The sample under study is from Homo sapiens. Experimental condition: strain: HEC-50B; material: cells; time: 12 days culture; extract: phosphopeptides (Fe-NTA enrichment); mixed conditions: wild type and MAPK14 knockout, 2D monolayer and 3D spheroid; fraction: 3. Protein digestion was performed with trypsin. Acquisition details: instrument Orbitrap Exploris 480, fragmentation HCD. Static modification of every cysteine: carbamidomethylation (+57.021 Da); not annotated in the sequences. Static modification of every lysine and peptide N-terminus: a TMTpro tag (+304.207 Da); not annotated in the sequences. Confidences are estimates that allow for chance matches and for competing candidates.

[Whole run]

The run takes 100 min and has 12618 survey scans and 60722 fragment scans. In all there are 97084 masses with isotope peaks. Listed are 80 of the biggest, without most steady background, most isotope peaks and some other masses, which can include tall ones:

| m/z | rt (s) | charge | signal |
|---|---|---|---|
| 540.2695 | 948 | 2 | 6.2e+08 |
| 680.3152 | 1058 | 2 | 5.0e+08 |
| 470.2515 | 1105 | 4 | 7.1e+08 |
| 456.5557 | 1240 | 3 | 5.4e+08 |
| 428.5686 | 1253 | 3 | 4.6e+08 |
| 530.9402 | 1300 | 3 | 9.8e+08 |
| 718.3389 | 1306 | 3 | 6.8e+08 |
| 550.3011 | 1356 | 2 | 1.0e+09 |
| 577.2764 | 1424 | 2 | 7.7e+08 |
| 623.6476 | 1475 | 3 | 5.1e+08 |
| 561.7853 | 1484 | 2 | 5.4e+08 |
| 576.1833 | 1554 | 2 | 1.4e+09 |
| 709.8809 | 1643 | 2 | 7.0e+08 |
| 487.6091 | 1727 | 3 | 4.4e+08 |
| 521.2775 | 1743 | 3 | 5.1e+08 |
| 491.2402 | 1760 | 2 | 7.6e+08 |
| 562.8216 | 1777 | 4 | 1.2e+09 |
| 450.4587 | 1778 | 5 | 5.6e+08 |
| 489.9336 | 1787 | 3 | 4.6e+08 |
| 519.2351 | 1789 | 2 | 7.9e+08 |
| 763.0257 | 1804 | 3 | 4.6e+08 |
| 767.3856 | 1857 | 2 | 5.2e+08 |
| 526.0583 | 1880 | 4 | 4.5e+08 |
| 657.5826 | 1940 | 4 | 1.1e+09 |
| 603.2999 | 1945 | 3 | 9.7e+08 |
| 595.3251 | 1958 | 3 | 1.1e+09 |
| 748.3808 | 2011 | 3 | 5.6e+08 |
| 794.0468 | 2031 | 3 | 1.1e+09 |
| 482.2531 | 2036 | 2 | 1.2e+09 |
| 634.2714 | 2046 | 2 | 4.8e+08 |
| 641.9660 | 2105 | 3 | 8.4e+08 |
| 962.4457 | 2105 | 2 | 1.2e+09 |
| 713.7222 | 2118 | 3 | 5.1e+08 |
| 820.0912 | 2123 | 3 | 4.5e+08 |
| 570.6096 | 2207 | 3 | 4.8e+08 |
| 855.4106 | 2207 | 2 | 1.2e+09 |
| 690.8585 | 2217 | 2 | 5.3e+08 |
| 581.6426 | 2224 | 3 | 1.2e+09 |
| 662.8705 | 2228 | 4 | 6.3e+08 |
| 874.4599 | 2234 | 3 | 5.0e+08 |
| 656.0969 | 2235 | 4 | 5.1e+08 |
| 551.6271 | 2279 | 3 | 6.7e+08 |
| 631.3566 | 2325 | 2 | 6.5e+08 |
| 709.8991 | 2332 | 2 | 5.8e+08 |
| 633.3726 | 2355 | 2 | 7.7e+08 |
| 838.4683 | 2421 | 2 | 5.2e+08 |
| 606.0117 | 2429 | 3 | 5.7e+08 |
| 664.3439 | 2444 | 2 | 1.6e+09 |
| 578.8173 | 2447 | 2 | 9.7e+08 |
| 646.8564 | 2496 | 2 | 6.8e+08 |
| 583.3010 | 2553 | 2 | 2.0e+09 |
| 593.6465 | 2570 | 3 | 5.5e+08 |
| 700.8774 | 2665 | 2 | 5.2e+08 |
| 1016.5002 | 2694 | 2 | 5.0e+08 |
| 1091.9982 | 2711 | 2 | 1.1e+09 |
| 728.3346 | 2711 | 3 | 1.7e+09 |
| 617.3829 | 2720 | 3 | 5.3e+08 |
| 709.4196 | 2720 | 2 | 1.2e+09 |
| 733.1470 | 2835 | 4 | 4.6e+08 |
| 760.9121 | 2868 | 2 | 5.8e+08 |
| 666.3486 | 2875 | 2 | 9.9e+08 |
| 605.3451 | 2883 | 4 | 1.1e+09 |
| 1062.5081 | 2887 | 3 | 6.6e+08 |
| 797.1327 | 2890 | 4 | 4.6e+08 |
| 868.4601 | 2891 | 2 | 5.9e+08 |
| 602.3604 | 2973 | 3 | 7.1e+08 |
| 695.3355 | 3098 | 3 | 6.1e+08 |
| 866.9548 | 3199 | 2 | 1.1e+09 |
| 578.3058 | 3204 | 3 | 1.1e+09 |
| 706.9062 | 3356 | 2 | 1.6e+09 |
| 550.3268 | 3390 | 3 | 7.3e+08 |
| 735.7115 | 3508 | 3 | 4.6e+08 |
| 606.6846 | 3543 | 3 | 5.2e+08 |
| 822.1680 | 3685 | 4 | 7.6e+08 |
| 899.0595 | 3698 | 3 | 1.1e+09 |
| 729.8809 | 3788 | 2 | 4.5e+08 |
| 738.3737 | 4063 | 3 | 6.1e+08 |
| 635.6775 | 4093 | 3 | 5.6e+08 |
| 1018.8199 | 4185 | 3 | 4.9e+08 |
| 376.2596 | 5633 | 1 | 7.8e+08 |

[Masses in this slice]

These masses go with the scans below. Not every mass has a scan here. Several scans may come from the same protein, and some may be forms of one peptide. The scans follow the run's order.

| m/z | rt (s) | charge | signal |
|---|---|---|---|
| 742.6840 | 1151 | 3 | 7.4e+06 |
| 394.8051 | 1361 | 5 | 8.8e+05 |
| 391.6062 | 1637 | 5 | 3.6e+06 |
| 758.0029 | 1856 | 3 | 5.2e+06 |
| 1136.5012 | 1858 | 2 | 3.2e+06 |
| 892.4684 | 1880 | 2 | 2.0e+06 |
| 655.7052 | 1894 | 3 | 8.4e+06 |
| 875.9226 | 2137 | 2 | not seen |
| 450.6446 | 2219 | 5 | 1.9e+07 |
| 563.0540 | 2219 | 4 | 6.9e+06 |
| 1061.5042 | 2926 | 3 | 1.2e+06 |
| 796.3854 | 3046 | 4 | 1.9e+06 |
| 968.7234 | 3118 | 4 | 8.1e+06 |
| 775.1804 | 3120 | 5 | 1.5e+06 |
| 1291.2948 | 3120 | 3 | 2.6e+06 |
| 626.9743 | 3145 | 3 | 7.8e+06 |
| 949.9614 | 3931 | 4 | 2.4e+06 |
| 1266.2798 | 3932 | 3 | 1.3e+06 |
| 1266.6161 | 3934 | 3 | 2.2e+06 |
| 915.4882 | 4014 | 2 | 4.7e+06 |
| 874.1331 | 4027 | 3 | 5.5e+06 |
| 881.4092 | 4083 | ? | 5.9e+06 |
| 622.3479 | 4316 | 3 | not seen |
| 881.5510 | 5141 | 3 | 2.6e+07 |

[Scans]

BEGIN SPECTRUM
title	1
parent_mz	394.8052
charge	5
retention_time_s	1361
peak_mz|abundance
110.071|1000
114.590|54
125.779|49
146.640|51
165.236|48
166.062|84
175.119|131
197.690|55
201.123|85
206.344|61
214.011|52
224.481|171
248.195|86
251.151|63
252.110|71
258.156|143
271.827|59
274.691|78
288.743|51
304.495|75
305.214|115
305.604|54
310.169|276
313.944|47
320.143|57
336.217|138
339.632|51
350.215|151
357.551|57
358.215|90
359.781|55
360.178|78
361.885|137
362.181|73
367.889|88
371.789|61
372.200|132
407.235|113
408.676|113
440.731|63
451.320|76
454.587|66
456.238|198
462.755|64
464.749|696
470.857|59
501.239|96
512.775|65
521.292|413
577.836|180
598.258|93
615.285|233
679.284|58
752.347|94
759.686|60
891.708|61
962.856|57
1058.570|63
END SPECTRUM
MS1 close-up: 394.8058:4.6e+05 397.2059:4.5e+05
Annotated peaks: {"175.119": "y1", "679.284": "y5", "408.676": "y6(2+)", "350.215": "b3(2+)", "407.235": "b4(2+)", "271.827": "b4(3+)", "464.749": "b5(2+)", "310.169": "b5(3+)", "521.292": "b6(2+)", "577.836": "b7(2+)", "258.156": "y2-64", "372.200": "y3-64", "501.239": "y4-64", "615.285": "y5-64", "752.347": "y6-64", "456.238": "b5-17(2+)", "512.775": "b6-17(2+)", "251.151": "int(IH)", "252.110": "int(HN)", "110.071": "imm(H)", "305.214": "whole tag"}
Proposed peptide: RTHNDIIHNENM[+15.9949]R
Match confidence: firm
Source protein: Ezrin (EZR, P15311)

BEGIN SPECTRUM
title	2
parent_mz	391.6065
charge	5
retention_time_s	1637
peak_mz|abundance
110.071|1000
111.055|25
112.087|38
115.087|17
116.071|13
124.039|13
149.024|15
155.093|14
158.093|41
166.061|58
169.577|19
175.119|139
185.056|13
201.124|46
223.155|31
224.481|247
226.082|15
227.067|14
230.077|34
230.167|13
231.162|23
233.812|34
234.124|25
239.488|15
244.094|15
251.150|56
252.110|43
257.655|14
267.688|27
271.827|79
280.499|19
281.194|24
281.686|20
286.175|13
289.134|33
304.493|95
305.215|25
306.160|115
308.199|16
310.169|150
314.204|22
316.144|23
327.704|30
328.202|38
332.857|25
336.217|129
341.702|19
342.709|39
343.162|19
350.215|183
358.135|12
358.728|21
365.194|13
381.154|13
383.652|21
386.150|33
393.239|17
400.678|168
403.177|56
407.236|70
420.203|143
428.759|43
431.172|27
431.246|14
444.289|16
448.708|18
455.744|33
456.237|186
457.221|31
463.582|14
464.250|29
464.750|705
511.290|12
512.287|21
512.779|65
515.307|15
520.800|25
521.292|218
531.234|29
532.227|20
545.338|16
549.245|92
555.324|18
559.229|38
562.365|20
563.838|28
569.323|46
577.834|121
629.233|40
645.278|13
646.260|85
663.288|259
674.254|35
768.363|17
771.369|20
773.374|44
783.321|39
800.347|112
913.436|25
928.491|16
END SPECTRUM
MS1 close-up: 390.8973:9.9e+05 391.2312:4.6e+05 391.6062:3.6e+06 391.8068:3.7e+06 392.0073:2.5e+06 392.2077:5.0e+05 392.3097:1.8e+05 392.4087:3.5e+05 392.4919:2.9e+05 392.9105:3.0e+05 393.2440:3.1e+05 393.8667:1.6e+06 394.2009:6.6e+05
Against scan 1, the neutral mass is about 15.99 Da lighter. Recurring here: that scan's b3(2+), b4(2+), b4(3+), b5(2+), b5(3+), b6(2+), b7(2+) and y1. Moved by the same mass, divided by the ion's charge: that scan's y5 to 663.288, y6(2+) to 400.678.
Annotated peaks: {"175.119": "y1", "306.160": "y2", "420.203": "y3", "549.245": "y4", "663.288": "y5", "800.347": "y6", "400.678": "y6(2+)", "913.436": "y7", "457.221": "y7(2+)", "231.162": "b1(2+)", "562.365": "b2", "281.686": "b2(2+)", "350.215": "b3(2+)", "233.812": "b3(3+)", "407.236": "b4(2+)", "271.827": "b4(3+)", "928.491": "b5", "464.750": "b5(2+)", "310.169": "b5(3+)", "521.292": "b6(2+)", "577.834": "b7(2+)", "431.246": "b8(3+)", "158.093": "y1-17", "289.134": "y2-17", "403.177": "y3-17", "531.234": "y4-18", "645.278": "y5-18", "646.260": "y5-17", "783.321": "y6-17", "448.708": "y7-17(2+)", "545.338": "b2-17", "341.702": "b3-17(2+)", "455.744": "b5-18(2+)", "456.237": "b5-17(2+)", "512.287": "b6-18(2+)", "512.779": "b6-17(2+)", "569.323": "b7-17(2+)", "223.155": "int(IH-28)", "226.082": "int(NE-18)", "230.077": "int(ND)", "244.094": "int(NE)", "251.150": "int(IH)", "252.110": "int(HN)", "343.162": "int(NDI)", "358.135": "int(NEN)", "365.194": "int(IHN)", "381.154": "int(HNE)", "110.071": "imm(H)", "112.087": "imm(R-17)", "305.215": "whole tag"}
Proposed peptide: RTHNDIIHNENMR
Match confidence: firm
Source protein: Ezrin (EZR, P15311)

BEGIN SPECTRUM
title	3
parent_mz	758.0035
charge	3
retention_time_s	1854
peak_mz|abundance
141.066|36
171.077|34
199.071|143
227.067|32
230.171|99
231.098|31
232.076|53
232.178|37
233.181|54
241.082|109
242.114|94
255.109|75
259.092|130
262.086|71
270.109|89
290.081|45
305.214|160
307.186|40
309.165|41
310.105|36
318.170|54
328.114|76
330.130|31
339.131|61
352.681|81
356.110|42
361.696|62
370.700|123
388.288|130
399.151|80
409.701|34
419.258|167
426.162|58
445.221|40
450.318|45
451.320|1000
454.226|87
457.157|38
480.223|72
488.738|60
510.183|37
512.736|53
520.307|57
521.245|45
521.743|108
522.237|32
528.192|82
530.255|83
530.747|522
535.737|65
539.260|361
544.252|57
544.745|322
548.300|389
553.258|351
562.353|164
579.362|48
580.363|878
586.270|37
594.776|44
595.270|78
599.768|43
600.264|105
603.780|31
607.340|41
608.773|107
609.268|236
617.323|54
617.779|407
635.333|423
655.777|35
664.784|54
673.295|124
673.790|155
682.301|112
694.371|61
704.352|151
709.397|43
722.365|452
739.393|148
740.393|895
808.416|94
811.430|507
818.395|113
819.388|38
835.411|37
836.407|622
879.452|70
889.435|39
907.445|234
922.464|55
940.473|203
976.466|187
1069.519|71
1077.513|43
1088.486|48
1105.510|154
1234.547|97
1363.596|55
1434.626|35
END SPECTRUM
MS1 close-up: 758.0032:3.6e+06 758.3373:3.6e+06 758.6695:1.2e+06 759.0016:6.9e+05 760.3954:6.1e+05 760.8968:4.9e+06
Annotated peaks: {"451.320": "y1", "580.363": "y2", "740.393": "y3", "370.700": "y3(2+)", "811.430": "y4", "940.473": "y5", "1069.519": "y6", "419.258": "b1", "548.300": "b2", "635.333": "b3", "722.365": "b4", "836.407": "b5", "907.445": "b6", "562.353": "y2-18", "361.696": "y3-18(2+)", "922.464": "y5-18", "617.323": "b3-18", "704.352": "b4-18", "818.395": "b5-18", "819.388": "b5-17", "889.435": "b6-18", "976.466": "b7-98", "1105.510": "b8-98", "1234.547": "b9-98", "1363.596": "b10-98", "1434.626": "b11-98", "520.307": "a2", "607.340": "a3", "694.371": "a4", "808.416": "a5", "879.452": "a6", "231.098": "int(EE-28)", "232.076": "int(AC)", "241.082": "int(EE-18)", "259.092": "int(EE)", "262.086": "int(CE-28)", "290.081": "int(CE)", "330.130": "int(EEA)", "305.214": "whole tag"}
Proposed peptide: NESSNAS[+79.9663]EEEACEK
Match confidence: firm
Source protein: Ran-binding protein 3 (RANBP3, Q9H6Z4)

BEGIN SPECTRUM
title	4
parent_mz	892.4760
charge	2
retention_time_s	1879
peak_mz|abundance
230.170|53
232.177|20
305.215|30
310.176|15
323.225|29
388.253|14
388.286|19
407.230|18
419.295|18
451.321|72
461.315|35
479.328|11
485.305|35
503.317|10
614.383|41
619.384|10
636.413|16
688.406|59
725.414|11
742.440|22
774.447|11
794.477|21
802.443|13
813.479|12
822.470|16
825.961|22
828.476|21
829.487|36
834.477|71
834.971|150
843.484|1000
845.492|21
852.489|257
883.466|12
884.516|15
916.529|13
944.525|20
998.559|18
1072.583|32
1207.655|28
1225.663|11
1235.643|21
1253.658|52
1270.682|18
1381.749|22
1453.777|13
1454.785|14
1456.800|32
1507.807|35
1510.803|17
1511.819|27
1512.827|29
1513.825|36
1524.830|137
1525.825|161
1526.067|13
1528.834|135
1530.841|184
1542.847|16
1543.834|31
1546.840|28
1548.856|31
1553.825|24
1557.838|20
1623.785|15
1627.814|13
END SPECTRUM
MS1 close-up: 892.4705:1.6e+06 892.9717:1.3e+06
Annotated peaks: {"451.321": "y1", "614.383": "y2", "742.440": "y3", "813.479": "y4", "884.516": "y5", "998.559": "y6", "461.315": "b1", "619.384": "b3", "725.414": "y3-17", "688.406": "b4-98", "802.443": "b5-98", "944.525": "b7-98", "1072.583": "b8-98", "1235.643": "b9-98", "843.484": "precursor-98(2+)", "883.466": "precursor-18(2+)", "305.215": "whole tag"}
Proposed peptide: RTGS[+79.9663]NAAQYK
Match confidence: good
Source protein: Actin filament-associated protein 1 (AFAP1, Q8N556)

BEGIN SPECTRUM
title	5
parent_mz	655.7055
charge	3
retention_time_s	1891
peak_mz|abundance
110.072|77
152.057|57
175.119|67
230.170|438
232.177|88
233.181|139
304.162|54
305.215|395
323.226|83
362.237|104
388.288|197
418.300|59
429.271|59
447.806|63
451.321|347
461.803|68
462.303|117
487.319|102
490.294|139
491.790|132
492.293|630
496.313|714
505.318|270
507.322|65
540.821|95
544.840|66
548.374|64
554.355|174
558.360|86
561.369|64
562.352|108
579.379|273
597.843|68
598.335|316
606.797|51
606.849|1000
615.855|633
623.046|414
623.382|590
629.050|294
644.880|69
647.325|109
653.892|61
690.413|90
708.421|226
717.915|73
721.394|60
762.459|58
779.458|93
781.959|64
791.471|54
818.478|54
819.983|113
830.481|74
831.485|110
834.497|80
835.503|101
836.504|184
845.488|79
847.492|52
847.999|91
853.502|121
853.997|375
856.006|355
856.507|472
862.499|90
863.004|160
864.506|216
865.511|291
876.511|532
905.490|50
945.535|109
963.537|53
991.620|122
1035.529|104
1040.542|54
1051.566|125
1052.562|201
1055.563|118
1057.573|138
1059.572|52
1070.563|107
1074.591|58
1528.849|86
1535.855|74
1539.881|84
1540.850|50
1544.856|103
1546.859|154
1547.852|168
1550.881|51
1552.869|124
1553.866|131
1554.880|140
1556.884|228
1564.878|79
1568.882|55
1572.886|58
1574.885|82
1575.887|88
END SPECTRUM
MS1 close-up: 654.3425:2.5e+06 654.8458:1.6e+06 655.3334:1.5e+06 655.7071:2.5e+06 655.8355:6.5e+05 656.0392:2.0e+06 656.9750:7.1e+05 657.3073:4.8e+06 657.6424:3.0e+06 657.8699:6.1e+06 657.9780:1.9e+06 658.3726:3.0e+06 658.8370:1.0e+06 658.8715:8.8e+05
Annotated peaks: {"451.321": "y1", "579.379": "y2", "708.421": "y3", "779.458": "y4", "876.511": "y5", "362.237": "b1", "490.294": "b2", "461.803": "b3(2+)", "561.369": "y2-18", "562.352": "y2-17", "690.413": "y3-18", "945.535": "y6-98", "991.620": "b4-98", "496.313": "b4-98(2+)", "544.840": "b5-98(2+)", "644.880": "b7-98(2+)", "462.303": "a2", "623.046": "precursor-98(3+)", "305.215": "whole tag", "623.382": "precursor-98(3+)+i"}
Proposed peptide: GQKS[+79.9663]PAEQK
Match confidence: firm
Source protein: Ran-binding protein 3 (RANBP3, Q9H6Z4)

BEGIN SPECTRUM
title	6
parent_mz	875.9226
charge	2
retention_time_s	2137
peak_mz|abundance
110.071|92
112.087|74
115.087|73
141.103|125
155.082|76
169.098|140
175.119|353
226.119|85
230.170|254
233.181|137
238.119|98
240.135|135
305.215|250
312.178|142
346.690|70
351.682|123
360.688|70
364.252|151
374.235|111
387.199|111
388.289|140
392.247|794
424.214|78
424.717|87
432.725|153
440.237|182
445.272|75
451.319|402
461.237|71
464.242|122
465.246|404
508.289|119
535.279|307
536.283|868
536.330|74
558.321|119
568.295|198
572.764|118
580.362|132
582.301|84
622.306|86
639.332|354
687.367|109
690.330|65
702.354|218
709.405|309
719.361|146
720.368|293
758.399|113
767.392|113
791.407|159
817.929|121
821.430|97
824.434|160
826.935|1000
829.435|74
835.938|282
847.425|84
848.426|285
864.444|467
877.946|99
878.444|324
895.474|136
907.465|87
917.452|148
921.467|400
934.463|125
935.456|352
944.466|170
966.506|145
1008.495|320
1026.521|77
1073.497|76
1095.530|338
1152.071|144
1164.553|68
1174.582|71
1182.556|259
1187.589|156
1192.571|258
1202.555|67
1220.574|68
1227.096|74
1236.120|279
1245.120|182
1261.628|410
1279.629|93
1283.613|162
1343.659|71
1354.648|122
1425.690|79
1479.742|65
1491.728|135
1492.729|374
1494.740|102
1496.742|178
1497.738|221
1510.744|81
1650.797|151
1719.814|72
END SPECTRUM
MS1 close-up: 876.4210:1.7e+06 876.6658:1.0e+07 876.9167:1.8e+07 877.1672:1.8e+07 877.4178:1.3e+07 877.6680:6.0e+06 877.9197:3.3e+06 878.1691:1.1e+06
Annotated peaks: {"451.319": "y1", "580.362": "y2", "709.405": "y3", "824.434": "y4", "895.474": "y5", "966.506": "y6", "392.247": "b1", "878.444": "y5-17", "1261.628": "y9-98", "558.321": "b3-98", "687.367": "b4-98", "758.399": "b5-98", "829.435": "b6-98", "944.466": "b7-98", "1073.497": "b8-98", "1202.555": "b9-98", "364.252": "a1", "826.935": "precursor-98(2+)", "305.215": "whole tag"}
Proposed peptide: SPS[+79.9663]EAADEEK
Match confidence: good
Source protein: a variant or close relative of Ran-binding protein 3 (RANBP3, Q9H6Z4)

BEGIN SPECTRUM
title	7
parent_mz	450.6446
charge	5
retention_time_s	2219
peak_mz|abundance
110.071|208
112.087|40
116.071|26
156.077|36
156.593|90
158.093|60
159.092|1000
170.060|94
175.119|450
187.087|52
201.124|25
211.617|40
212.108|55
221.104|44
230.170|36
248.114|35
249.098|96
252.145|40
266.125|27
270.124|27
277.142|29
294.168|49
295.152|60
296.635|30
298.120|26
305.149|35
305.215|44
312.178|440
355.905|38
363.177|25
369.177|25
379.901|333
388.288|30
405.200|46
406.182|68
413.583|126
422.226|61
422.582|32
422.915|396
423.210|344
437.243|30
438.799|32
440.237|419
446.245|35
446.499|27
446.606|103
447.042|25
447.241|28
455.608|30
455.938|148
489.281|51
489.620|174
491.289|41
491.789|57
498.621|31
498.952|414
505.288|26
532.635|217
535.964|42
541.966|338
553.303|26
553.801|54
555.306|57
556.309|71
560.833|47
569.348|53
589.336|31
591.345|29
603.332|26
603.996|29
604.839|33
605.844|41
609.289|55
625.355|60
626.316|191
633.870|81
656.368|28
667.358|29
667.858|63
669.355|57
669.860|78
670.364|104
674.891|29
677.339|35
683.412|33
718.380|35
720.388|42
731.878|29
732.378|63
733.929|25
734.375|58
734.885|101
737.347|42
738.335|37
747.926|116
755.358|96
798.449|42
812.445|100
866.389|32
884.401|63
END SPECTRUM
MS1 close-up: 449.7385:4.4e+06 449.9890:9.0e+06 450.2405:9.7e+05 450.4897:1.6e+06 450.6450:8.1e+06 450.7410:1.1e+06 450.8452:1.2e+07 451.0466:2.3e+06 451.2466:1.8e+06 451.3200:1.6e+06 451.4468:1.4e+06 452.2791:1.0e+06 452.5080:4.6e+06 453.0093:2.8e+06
Annotated peaks: {"175.119": "y1", "312.178": "y2", "156.593": "y2(2+)", "440.237": "y3", "626.316": "y4", "755.358": "y5", "884.401": "y6", "569.348": "b4(2+)", "379.901": "b4(3+)", "633.870": "b5(2+)", "422.915": "b5(3+)", "455.938": "b6(3+)", "747.926": "b7(2+)", "498.952": "b7(3+)", "812.445": "b8(2+)", "541.966": "b8(3+)", "603.996": "b9(3+)", "158.093": "y1-17", "294.168": "y2-18", "295.152": "y2-17", "422.226": "y3-18", "423.210": "y3-17", "212.108": "y3-17(2+)", "609.289": "y4-17", "305.149": "y4-17(2+)", "737.347": "y5-18", "738.335": "y5-17", "369.177": "y5-18(2+)", "866.389": "y6-18", "438.799": "b2-17(2+)", "560.833": "b4-17(2+)", "625.355": "b5-17(2+)", "674.891": "b6-17(2+)", "447.042": "precursor-18(5+)", "447.241": "precursor-17(5+)", "266.125": "int(QH)", "110.071": "imm(H)", "112.087": "imm(R-17)", "159.092": "imm(W)", "305.215": "whole tag"}
Proposed peptide: RKEDEVEEWQHR
Match confidence: firm
Source protein: Ezrin (EZR, P15311)

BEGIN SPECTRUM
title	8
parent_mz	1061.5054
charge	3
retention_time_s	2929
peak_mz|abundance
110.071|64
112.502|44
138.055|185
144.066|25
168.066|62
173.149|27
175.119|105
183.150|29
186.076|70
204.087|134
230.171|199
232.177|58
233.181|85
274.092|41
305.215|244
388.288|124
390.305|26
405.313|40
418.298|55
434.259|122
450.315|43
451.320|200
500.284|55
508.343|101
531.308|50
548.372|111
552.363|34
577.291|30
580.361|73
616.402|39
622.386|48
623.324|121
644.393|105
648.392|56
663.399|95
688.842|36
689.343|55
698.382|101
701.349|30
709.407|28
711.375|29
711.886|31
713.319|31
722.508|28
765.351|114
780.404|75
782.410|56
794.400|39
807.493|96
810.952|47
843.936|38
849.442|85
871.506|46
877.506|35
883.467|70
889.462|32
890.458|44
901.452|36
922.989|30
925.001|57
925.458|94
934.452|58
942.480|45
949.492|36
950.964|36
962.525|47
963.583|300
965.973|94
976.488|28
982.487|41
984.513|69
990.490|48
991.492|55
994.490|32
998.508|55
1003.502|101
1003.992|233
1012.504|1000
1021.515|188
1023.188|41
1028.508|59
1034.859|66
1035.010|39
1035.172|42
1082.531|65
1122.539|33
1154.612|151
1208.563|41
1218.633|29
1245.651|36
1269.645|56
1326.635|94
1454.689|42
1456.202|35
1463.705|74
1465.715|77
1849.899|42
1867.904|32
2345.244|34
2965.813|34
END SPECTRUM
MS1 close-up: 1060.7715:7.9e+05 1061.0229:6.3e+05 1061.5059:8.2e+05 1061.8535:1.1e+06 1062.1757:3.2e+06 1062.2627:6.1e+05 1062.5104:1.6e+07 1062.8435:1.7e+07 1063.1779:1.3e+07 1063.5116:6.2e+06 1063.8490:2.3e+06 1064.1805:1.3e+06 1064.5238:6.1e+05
Annotated peaks: {"451.320": "y1", "508.343": "y2", "622.386": "y3", "782.410": "y4", "883.467": "y5", "984.513": "y6", "1154.612": "y8", "1269.645": "y9", "418.298": "b1", "877.506": "b5", "531.308": "b7(2+)", "765.351": "b11(2+)", "1245.651": "b9-98", "623.324": "b9-98(2+)", "794.400": "b13-98(2+)", "843.936": "b14-98(2+)", "965.973": "b16-98(2+)", "994.490": "b17-98(2+)", "390.305": "a1", "305.215": "whole tag"}
Proposed peptide: LSSERPSS[+79.9663]DGEGVVEN[+0.9840]GITTCNGK
Match confidence: good
Source protein: Actin filament-associated protein 1 (AFAP1, Q8N556)

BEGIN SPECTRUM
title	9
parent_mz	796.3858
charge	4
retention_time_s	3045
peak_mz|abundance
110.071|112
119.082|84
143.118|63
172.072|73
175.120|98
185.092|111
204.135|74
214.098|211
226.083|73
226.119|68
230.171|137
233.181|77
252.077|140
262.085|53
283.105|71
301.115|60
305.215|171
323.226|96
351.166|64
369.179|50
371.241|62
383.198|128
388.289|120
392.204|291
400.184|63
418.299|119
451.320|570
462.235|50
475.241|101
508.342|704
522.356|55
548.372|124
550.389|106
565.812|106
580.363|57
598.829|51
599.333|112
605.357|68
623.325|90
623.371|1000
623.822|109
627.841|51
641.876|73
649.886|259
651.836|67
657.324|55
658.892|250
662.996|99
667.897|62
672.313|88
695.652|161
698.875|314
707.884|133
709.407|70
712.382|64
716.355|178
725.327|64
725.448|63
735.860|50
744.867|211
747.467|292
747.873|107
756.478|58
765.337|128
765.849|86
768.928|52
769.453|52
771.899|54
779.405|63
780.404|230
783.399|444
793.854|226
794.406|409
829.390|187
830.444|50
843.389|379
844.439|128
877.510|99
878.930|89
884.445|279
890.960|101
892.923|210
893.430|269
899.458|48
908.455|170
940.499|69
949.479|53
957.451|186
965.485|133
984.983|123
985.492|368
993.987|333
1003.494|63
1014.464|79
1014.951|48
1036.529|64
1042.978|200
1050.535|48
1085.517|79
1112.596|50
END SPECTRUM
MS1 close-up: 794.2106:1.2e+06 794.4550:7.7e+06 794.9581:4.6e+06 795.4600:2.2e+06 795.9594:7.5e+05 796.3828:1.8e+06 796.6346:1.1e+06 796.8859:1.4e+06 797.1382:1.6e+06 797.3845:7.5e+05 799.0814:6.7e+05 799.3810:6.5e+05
The same neutral mass as scan 8, in a different charge state, but 2 min later. A modification may sit on another residue here, which would move the fragments between the two sites. The peaks in common include scan 8's b1, b5, b11(2+), y1 and y2.
Annotated peaks: {"451.320": "y1", "508.342": "y2", "623.371": "y3", "783.399": "y4", "392.204": "y4(2+)", "884.445": "y5", "985.492": "y6", "418.299": "b1", "877.510": "b5", "672.313": "b9(2+)", "765.337": "b11(2+)", "793.854": "b12(2+)", "843.389": "b13(2+)", "892.923": "b14(2+)", "957.451": "b15(2+)", "1014.464": "b16(2+)", "1042.978": "b17(2+)", "605.357": "y3-18", "565.812": "b8-98(2+)", "623.325": "b9-98(2+)", "651.836": "b10-98(2+)", "716.355": "b11-98(2+)", "744.867": "b12-98(2+)", "794.406": "b13-98(2+)", "908.455": "b15-98(2+)", "965.485": "b16-98(2+)", "993.987": "b17-98(2+)", "1050.535": "b18-98(2+)", "771.899": "precursor-98(4+)", "172.072": "int(NG)", "262.085": "int(TC)", "283.105": "int(ENG-18)", "301.115": "int(ENG)", "400.184": "int(VENG)", "305.215": "whole tag", "623.822": "b9-98(2+)+i", "893.430": "b14(2+)+i"}
Proposed peptide: LSSERPS[+79.9663]SDGEGVVENGITTCN[+0.9840]GK
Match confidence: good
Source protein: Actin filament-associated protein 1 (AFAP1, Q8N556)

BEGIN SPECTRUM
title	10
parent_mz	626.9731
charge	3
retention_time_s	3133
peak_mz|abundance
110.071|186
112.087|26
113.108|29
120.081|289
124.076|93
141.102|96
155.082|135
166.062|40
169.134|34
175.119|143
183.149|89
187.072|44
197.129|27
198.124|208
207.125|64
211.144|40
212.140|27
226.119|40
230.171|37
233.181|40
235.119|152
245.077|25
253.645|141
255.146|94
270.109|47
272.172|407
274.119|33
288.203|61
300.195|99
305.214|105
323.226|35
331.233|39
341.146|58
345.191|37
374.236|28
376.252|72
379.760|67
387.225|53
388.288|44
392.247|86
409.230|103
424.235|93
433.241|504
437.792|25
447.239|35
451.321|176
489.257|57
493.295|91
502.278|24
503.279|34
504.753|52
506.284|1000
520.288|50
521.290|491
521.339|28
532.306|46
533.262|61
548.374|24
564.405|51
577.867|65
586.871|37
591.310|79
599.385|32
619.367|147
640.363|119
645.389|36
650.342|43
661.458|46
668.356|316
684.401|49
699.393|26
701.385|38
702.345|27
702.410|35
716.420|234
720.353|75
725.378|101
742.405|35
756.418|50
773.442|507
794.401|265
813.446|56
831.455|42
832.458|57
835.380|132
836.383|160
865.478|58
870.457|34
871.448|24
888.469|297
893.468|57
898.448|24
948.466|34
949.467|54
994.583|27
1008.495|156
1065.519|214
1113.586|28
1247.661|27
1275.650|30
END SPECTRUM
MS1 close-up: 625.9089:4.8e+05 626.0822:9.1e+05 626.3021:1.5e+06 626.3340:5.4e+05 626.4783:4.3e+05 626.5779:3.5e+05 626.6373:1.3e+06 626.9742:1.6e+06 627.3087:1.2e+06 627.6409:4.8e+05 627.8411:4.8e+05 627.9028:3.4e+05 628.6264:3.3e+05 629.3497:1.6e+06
Annotated peaks: {"175.119": "y1", "272.172": "y2", "409.230": "y3", "506.284": "y4", "253.645": "y4(2+)", "619.367": "y5", "716.420": "y6", "773.442": "y7", "387.225": "y7(2+)", "888.469": "y8", "392.247": "b1", "521.290": "b2", "668.356": "b3", "725.378": "b4", "255.146": "y2-17", "489.257": "y4-17", "699.393": "y6-17", "756.418": "y7-17", "870.457": "y8-18", "871.448": "y8-17", "1113.586": "y11-98", "503.279": "b2-18", "650.342": "b3-18", "794.401": "b5-98", "893.468": "b6-98", "1008.495": "b7-98", "1065.519": "b8-98", "1275.650": "b10-98", "493.295": "a2", "640.363": "a3", "155.082": "int(GP)", "183.149": "int(PL-28)", "207.125": "int(PH-28)", "211.144": "int(PL)", "235.119": "int(PH)", "270.109": "int(DGP)", "110.071": "imm(H)", "112.087": "imm(R-17)", "120.081": "imm(F)", "305.214": "whole tag"}
Proposed peptide: SEFGS[+79.9663]VDGPLPHPR
Match confidence: firm
Source protein: Transport and Golgi organization protein 1 homolog (MIA3, Q5JRA6)

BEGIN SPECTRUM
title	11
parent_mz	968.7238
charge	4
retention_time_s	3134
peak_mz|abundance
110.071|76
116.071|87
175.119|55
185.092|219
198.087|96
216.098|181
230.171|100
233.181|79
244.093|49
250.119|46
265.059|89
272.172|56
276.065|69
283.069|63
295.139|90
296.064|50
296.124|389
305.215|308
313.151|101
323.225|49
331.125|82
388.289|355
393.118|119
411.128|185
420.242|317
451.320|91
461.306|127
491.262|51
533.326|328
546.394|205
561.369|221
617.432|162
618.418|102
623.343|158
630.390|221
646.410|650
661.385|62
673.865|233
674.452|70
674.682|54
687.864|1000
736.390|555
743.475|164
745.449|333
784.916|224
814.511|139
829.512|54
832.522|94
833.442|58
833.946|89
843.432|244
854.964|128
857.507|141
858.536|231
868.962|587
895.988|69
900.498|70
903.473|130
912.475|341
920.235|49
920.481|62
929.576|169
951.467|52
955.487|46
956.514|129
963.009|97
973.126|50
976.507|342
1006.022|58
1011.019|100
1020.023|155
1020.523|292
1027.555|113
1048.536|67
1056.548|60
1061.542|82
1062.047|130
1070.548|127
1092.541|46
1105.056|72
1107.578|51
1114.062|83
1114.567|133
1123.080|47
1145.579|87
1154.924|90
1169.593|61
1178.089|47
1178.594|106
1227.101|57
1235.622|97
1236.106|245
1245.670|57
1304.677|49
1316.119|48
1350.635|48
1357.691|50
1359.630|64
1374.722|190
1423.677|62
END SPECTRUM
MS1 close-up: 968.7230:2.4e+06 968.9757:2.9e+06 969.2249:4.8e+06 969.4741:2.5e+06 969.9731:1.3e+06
Annotated peaks: {"116.071": "y1", "283.069": "y2", "411.128": "y3", "843.432": "y4", "956.514": "y5", "1027.555": "y6", "420.242": "b1", "533.326": "b2", "646.410": "b3", "1245.670": "b9", "623.343": "b9(2+)", "1374.722": "b10", "687.864": "b10(2+)", "736.390": "b11(2+)", "784.916": "b12(2+)", "833.442": "b13(2+)", "868.962": "b14(2+)", "912.475": "b15(2+)", "976.507": "b16(2+)", "1020.023": "b17(2+)", "1070.548": "b18(2+)", "1114.062": "b19(2+)", "1178.089": "b20(2+)", "185.092": "y2-98", "265.059": "y2-18", "313.151": "y3-98", "393.118": "y3-18", "745.449": "y4-98", "858.536": "y5-98", "929.576": "y6-98", "1357.691": "b10-17", "903.473": "b15-18(2+)", "1011.019": "b17-18(2+)", "1061.542": "b18-18(2+)", "1105.056": "b19-18(2+)", "1227.101": "b21-17(2+)", "1350.635": "b23-17(2+)", "618.418": "a3", "198.087": "int(SQ-18)", "216.098": "int(SQ)", "244.093": "int(QD)", "276.065": "int(DC)", "296.064": "int(QS[+79.9663])", "331.125": "int(SQD)", "546.394": "int(LK)", "561.369": "int(KQ)", "617.432": "int(ALK)", "674.452": "int(LKQ)", "305.215": "whole tag", "833.946": "b13(2+)+i", "1020.523": "b17(2+)+i", "1062.047": "b18-18(2+)+i", "1114.567": "b19(2+)+i", "1178.594": "b20(2+)+i"}
Proposed peptide: DLLPSGSRDEPPPASQSTSQDCSQALKQS[+79.9663]P
Match confidence: firm
Source protein: Transport and Golgi organization protein 1 homolog (MIA3, Q5JRA6)

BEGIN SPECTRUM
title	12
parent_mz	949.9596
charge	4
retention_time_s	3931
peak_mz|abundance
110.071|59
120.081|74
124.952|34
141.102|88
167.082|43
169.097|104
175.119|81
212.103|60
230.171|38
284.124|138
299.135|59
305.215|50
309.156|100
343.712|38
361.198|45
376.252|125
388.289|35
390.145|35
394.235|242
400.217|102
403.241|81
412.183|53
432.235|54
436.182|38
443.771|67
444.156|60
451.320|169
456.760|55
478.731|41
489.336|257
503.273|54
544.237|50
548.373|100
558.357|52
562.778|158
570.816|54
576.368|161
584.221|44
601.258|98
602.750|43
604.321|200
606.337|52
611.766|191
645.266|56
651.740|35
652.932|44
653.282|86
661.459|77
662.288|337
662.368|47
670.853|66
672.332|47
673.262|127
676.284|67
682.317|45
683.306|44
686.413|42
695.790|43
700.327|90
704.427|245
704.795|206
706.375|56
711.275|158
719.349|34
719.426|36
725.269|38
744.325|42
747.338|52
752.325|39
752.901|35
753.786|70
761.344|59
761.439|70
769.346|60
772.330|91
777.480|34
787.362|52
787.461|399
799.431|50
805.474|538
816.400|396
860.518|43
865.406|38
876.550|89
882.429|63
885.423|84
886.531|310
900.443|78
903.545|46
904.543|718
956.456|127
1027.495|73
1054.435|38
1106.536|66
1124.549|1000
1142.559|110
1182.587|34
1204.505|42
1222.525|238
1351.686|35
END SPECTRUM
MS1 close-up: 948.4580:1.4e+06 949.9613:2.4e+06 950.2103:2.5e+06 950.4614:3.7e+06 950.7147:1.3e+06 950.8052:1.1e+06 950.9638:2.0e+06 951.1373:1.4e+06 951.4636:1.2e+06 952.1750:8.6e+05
Annotated peaks: {"175.119": "y1", "361.198": "y2", "432.235": "y3", "503.273": "y4", "604.321": "y5", "719.349": "y6", "816.400": "y7", "1054.435": "y9", "1222.525": "y11", "611.766": "y11(2+)", "376.252": "b1", "489.336": "b2", "576.368": "b3", "704.427": "b4", "805.474": "b5", "904.543": "b6", "885.423": "y8-98", "956.456": "y9-98", "478.731": "y9-98(2+)", "1027.495": "y10-98", "1124.549": "y11-98", "1204.505": "y11-18", "562.778": "y11-98(2+)", "1351.686": "y14-98", "558.357": "b3-18", "686.413": "b4-18", "787.461": "b5-18", "886.531": "b6-18", "548.373": "a3", "777.480": "a5", "876.550": "a6", "141.102": "int(PA-28)", "169.097": "int(PA)", "284.124": "int(PAD)", "390.145": "int(CTGA)", "444.156": "int(PADC)", "544.237": "int(PSSGTN)", "305.215": "whole tag"}
Proposed peptide: ALSQTVPSSGTNGVSLPADCTGAVPAAS[+79.9663]PDTAAWR
Match confidence: firm
Source protein: Ran-binding protein 3 (RANBP3, Q9H6Z4)

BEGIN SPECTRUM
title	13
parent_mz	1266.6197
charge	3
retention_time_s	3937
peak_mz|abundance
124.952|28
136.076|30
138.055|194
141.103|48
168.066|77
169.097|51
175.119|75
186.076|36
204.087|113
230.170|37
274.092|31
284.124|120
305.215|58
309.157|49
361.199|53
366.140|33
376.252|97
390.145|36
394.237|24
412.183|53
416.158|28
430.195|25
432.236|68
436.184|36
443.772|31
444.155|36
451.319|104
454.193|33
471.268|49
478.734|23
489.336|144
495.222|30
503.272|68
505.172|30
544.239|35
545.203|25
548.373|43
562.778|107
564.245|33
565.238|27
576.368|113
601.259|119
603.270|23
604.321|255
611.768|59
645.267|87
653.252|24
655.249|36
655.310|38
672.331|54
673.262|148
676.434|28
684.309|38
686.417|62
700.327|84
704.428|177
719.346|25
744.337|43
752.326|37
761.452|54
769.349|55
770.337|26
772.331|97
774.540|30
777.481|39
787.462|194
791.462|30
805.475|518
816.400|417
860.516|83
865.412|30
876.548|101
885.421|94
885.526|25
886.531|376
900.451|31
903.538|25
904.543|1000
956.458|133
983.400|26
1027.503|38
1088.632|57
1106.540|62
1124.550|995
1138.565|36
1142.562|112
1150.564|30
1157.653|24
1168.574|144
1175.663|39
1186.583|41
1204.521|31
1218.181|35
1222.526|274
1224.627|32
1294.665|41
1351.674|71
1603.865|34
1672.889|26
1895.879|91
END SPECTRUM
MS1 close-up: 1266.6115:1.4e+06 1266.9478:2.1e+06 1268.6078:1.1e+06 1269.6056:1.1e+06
Annotated peaks: {"175.119": "y1", "361.199": "y2", "432.236": "y3", "503.272": "y4", "604.321": "y5", "719.346": "y6", "816.400": "y7", "983.400": "y8", "1222.526": "y11", "611.768": "y11(2+)", "376.252": "b1", "489.336": "b2", "576.368": "b3", "704.428": "b4", "805.475": "b5", "904.543": "b6", "1088.632": "b8", "1175.663": "b9", "1603.865": "b14", "885.421": "y8-98", "956.458": "y9-98", "478.734": "y9-98(2+)", "1027.503": "y10-98", "1124.550": "y11-98", "1204.521": "y11-18", "562.778": "y11-98(2+)", "1294.665": "y13-98", "1351.674": "y14-98", "1895.879": "y19-98", "686.417": "b4-18", "787.462": "b5-18", "886.531": "b6-18", "1157.653": "b9-18", "1672.889": "b15-18", "548.373": "a3", "676.434": "a4", "777.481": "a5", "876.548": "a6", "141.103": "int(PA-28)", "169.097": "int(PA)", "284.124": "int(PAD)", "390.145": "int(CTGA)", "430.195": "int(PSSGT)", "444.155": "int(PADC)", "544.239": "int(PSSGTN)", "545.203": "int(PADCT)", "305.215": "whole tag"}
Proposed peptide: ALSQTVPSSGTNGVSLPADCTGAVPAAS[+79.9663]PDTAAWR as its M+1 isotope
Match confidence: firm
Source protein: Ran-binding protein 3 (RANBP3, Q9H6Z4)

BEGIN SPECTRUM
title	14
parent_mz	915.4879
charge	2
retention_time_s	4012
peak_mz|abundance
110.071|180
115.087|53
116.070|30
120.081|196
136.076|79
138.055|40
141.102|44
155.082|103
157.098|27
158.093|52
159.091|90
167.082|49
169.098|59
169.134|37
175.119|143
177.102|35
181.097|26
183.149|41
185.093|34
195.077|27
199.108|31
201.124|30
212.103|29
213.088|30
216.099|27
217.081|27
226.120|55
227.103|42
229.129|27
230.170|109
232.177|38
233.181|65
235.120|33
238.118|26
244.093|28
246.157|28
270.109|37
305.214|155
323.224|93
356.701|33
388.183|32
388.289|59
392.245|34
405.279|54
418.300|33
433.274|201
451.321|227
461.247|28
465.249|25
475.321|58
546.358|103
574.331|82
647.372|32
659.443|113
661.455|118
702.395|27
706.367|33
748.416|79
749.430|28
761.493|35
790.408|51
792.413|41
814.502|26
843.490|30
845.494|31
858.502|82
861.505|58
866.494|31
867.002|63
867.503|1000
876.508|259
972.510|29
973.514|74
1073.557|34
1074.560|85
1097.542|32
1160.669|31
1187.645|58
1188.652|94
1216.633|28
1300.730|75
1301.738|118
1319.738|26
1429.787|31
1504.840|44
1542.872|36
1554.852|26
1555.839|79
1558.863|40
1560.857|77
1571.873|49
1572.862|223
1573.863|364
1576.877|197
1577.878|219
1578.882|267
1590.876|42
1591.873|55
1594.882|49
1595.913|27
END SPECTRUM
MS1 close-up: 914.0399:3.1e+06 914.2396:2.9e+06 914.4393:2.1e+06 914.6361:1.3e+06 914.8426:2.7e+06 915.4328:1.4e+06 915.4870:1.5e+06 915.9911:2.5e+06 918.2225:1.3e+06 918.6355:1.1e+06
Annotated peaks: {"175.119": "y1", "246.157": "y2", "461.247": "y4", "574.331": "y5", "790.408": "y7", "433.274": "b1", "546.358": "b2", "659.443": "b3", "158.093": "y1-17", "229.129": "y2-17", "972.510": "y9-98", "1073.557": "y10-98", "405.279": "a1", "866.494": "precursor-98(2+)", "305.214": "whole tag", "867.002": "precursor-98(2+)+i"}
Proposed peptide: QLLTLS[+79.9663]SELSQAR
Match confidence: fair
Close rivals: QLLT[+79.9663]LSSELSQAR, speculative
Source protein: Ezrin (EZR, P15311)

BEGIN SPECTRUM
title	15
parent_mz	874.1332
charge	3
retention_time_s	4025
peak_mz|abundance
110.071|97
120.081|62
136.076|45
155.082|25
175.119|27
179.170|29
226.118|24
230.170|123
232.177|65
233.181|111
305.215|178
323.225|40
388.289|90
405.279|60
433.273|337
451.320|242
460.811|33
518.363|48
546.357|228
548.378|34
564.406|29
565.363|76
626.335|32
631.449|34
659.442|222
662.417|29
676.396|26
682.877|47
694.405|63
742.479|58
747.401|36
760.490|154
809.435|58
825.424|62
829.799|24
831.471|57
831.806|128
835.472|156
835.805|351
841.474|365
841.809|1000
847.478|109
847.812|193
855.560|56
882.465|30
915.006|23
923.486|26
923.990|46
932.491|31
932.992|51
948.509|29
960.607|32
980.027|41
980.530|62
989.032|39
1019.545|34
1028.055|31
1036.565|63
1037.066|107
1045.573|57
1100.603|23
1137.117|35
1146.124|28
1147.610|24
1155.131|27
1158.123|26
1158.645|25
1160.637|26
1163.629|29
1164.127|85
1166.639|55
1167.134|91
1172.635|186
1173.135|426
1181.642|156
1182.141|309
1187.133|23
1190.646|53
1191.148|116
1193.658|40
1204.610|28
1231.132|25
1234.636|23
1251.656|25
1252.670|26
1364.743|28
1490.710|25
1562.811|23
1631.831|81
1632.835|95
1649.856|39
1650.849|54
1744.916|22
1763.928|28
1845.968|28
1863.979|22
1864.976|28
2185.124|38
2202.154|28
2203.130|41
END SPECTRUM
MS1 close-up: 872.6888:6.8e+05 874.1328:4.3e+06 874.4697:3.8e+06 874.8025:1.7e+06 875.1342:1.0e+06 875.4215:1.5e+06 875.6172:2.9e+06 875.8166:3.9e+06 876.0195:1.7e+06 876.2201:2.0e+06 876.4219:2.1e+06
Annotated peaks: {"451.320": "y1", "565.363": "y2", "694.405": "y3", "809.435": "y4", "1036.565": "y6", "1251.656": "y8", "626.335": "y8(2+)", "1364.743": "y9", "682.877": "y9(2+)", "747.401": "y10(2+)", "433.273": "b1", "546.357": "b2", "659.442": "b3", "760.490": "b4", "960.607": "b6", "676.396": "y3-18", "948.509": "y5-17", "1019.545": "y6-17", "1147.610": "y7-17", "1234.636": "y8-17", "1562.811": "y11-98", "1649.856": "y12-98", "825.424": "y12-98(2+)", "1863.979": "y14-98", "932.491": "y14-98(2+)", "989.032": "y15-98(2+)", "1045.573": "y16-98(2+)", "742.479": "b4-18", "855.560": "b5-18", "915.006": "b14-98(2+)", "405.279": "a1", "518.363": "a2", "631.449": "a3", "841.474": "precursor-98(3+)", "305.215": "whole tag", "841.809": "precursor-98(3+)+i", "932.992": "y14-98(2+)+i", "1252.670": "y8+i", "1650.849": "y12-98+i", "1864.976": "y14-98+i"}
Proposed peptide: QLLTLSS[+79.9663]ELSQARDENK
Match confidence: good
Source protein: Ezrin (EZR, P15311)

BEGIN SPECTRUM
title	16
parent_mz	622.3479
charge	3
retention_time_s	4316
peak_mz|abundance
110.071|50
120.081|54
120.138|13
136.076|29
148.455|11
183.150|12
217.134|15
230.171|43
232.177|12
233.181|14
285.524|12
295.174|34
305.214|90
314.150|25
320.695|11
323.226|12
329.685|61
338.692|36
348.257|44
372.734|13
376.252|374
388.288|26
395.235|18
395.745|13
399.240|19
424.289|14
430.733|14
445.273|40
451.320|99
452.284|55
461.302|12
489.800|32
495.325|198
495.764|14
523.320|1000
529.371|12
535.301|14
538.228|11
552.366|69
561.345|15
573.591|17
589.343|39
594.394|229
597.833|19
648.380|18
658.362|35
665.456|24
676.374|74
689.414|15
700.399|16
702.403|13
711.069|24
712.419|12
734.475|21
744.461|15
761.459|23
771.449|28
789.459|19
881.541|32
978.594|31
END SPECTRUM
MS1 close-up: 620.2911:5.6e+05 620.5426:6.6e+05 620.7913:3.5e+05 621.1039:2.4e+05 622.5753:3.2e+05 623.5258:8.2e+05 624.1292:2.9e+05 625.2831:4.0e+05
Annotated peaks: {"451.320": "y1", "552.366": "y2", "665.456": "y3", "452.284": "b1", "589.343": "b2", "295.174": "b2(2+)", "676.374": "b3", "338.692": "b3(2+)", "789.459": "b4", "395.235": "b4(2+)", "734.475": "y4-98", "881.541": "y5-98", "978.594": "y6-98", "489.800": "y6-98(2+)", "658.362": "b3-18", "329.685": "b3-18(2+)", "771.449": "b4-18", "424.289": "a1", "561.345": "a2", "648.380": "a3", "761.459": "a4", "110.071": "imm(H)", "120.081": "imm(F)", "305.214": "whole tag"}
Proposed peptide: FHSLPFS[+79.9663]LTK
Match confidence: firm
Source protein: Ubiquitin carboxyl-terminal hydrolase CYLD (CYLD, Q9NQC7)

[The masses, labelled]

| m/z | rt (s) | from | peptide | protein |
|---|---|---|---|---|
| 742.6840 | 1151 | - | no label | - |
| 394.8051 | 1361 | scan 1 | RTHNDIIHNENM[+15.9949]R | EZR |
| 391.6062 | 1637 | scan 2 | RTHNDIIHNENMR | EZR |
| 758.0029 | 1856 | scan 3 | NESSNAS[+79.9663]EEEACEK | RANBP3 |
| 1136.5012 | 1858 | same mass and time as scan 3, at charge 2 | NESSNAS[+79.9663]EEEACEK | RANBP3 |
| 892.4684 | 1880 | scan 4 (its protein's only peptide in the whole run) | RTGS[+79.9663]NAAQYK | AFAP1 (rests on one peptide) |
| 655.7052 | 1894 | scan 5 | GQKS[+79.9663]PAEQK | RANBP3 |
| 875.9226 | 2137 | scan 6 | SPS[+79.9663]EAADEEK | a variant or close relative of RANBP3 |
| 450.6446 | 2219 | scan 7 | RKEDEVEEWQHR | EZR |
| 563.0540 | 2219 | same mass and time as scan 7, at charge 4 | RKEDEVEEWQHR | EZR |
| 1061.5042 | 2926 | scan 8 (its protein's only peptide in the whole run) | LSSERPSS[+79.9663]DGEGVVEN[+0.9840]GITTCNGK | AFAP1 (rests on one peptide) |
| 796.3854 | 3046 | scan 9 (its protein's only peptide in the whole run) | LSSERPS[+79.9663]SDGEGVVENGITTCN[+0.9840]GK | AFAP1 (rests on one peptide) |
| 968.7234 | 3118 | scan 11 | DLLPSGSRDEPPPASQSTSQDCSQALKQS[+79.9663]P | MIA3 |
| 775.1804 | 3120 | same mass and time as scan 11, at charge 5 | DLLPSGSRDEPPPASQSTSQDCSQALKQS[+79.9663]P | MIA3 |
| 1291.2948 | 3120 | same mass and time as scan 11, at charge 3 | DLLPSGSRDEPPPASQSTSQDCSQALKQS[+79.9663]P | MIA3 |
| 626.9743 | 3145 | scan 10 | SEFGS[+79.9663]VDGPLPHPR | MIA3 |
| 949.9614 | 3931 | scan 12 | ALSQTVPSSGTNGVSLPADCTGAVPAAS[+79.9663]PDTAAWR | RANBP3 |
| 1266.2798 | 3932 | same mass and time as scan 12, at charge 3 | ALSQTVPSSGTNGVSLPADCTGAVPAAS[+79.9663]PDTAAWR | RANBP3 |
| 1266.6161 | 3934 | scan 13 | ALSQTVPSSGTNGVSLPADCTGAVPAAS[+79.9663]PDTAAWR as its M+1 isotope | RANBP3 |
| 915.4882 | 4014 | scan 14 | QLLTLS[+79.9663]SELSQAR (site uncertain) | EZR |
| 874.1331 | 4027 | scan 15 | QLLTLSS[+79.9663]ELSQARDENK | EZR |
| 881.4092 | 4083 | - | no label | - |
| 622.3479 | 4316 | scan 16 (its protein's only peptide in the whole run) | FHSLPFS[+79.9663]LTK | CYLD (rests on one peptide) |
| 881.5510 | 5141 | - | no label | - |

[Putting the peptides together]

- Scans 1, 2, 7, 14 and 15: 4 peptides of Ezrin (EZR, P15311). These scans cover residues 437-448 and 530-559 of its 586 residues.
- Scans 3, 5, 6, 12 and 13: 4 peptides of Ran-binding protein 3 (RANBP3, Q9H6Z4) or of its close relatives.
- Scans 4, 8 and 9: 2 peptides of Actin filament-associated protein 1 (AFAP1, Q8N556). These scans cover residues 276-299 and 545-554 of its 730 residues.
- Scans 10 and 11: 2 peptides of Transport and Golgi organization protein 1 homolog (MIA3, Q5JRA6). These scans cover residues 1702-1715 and 1878-1907 of its 1907 residues.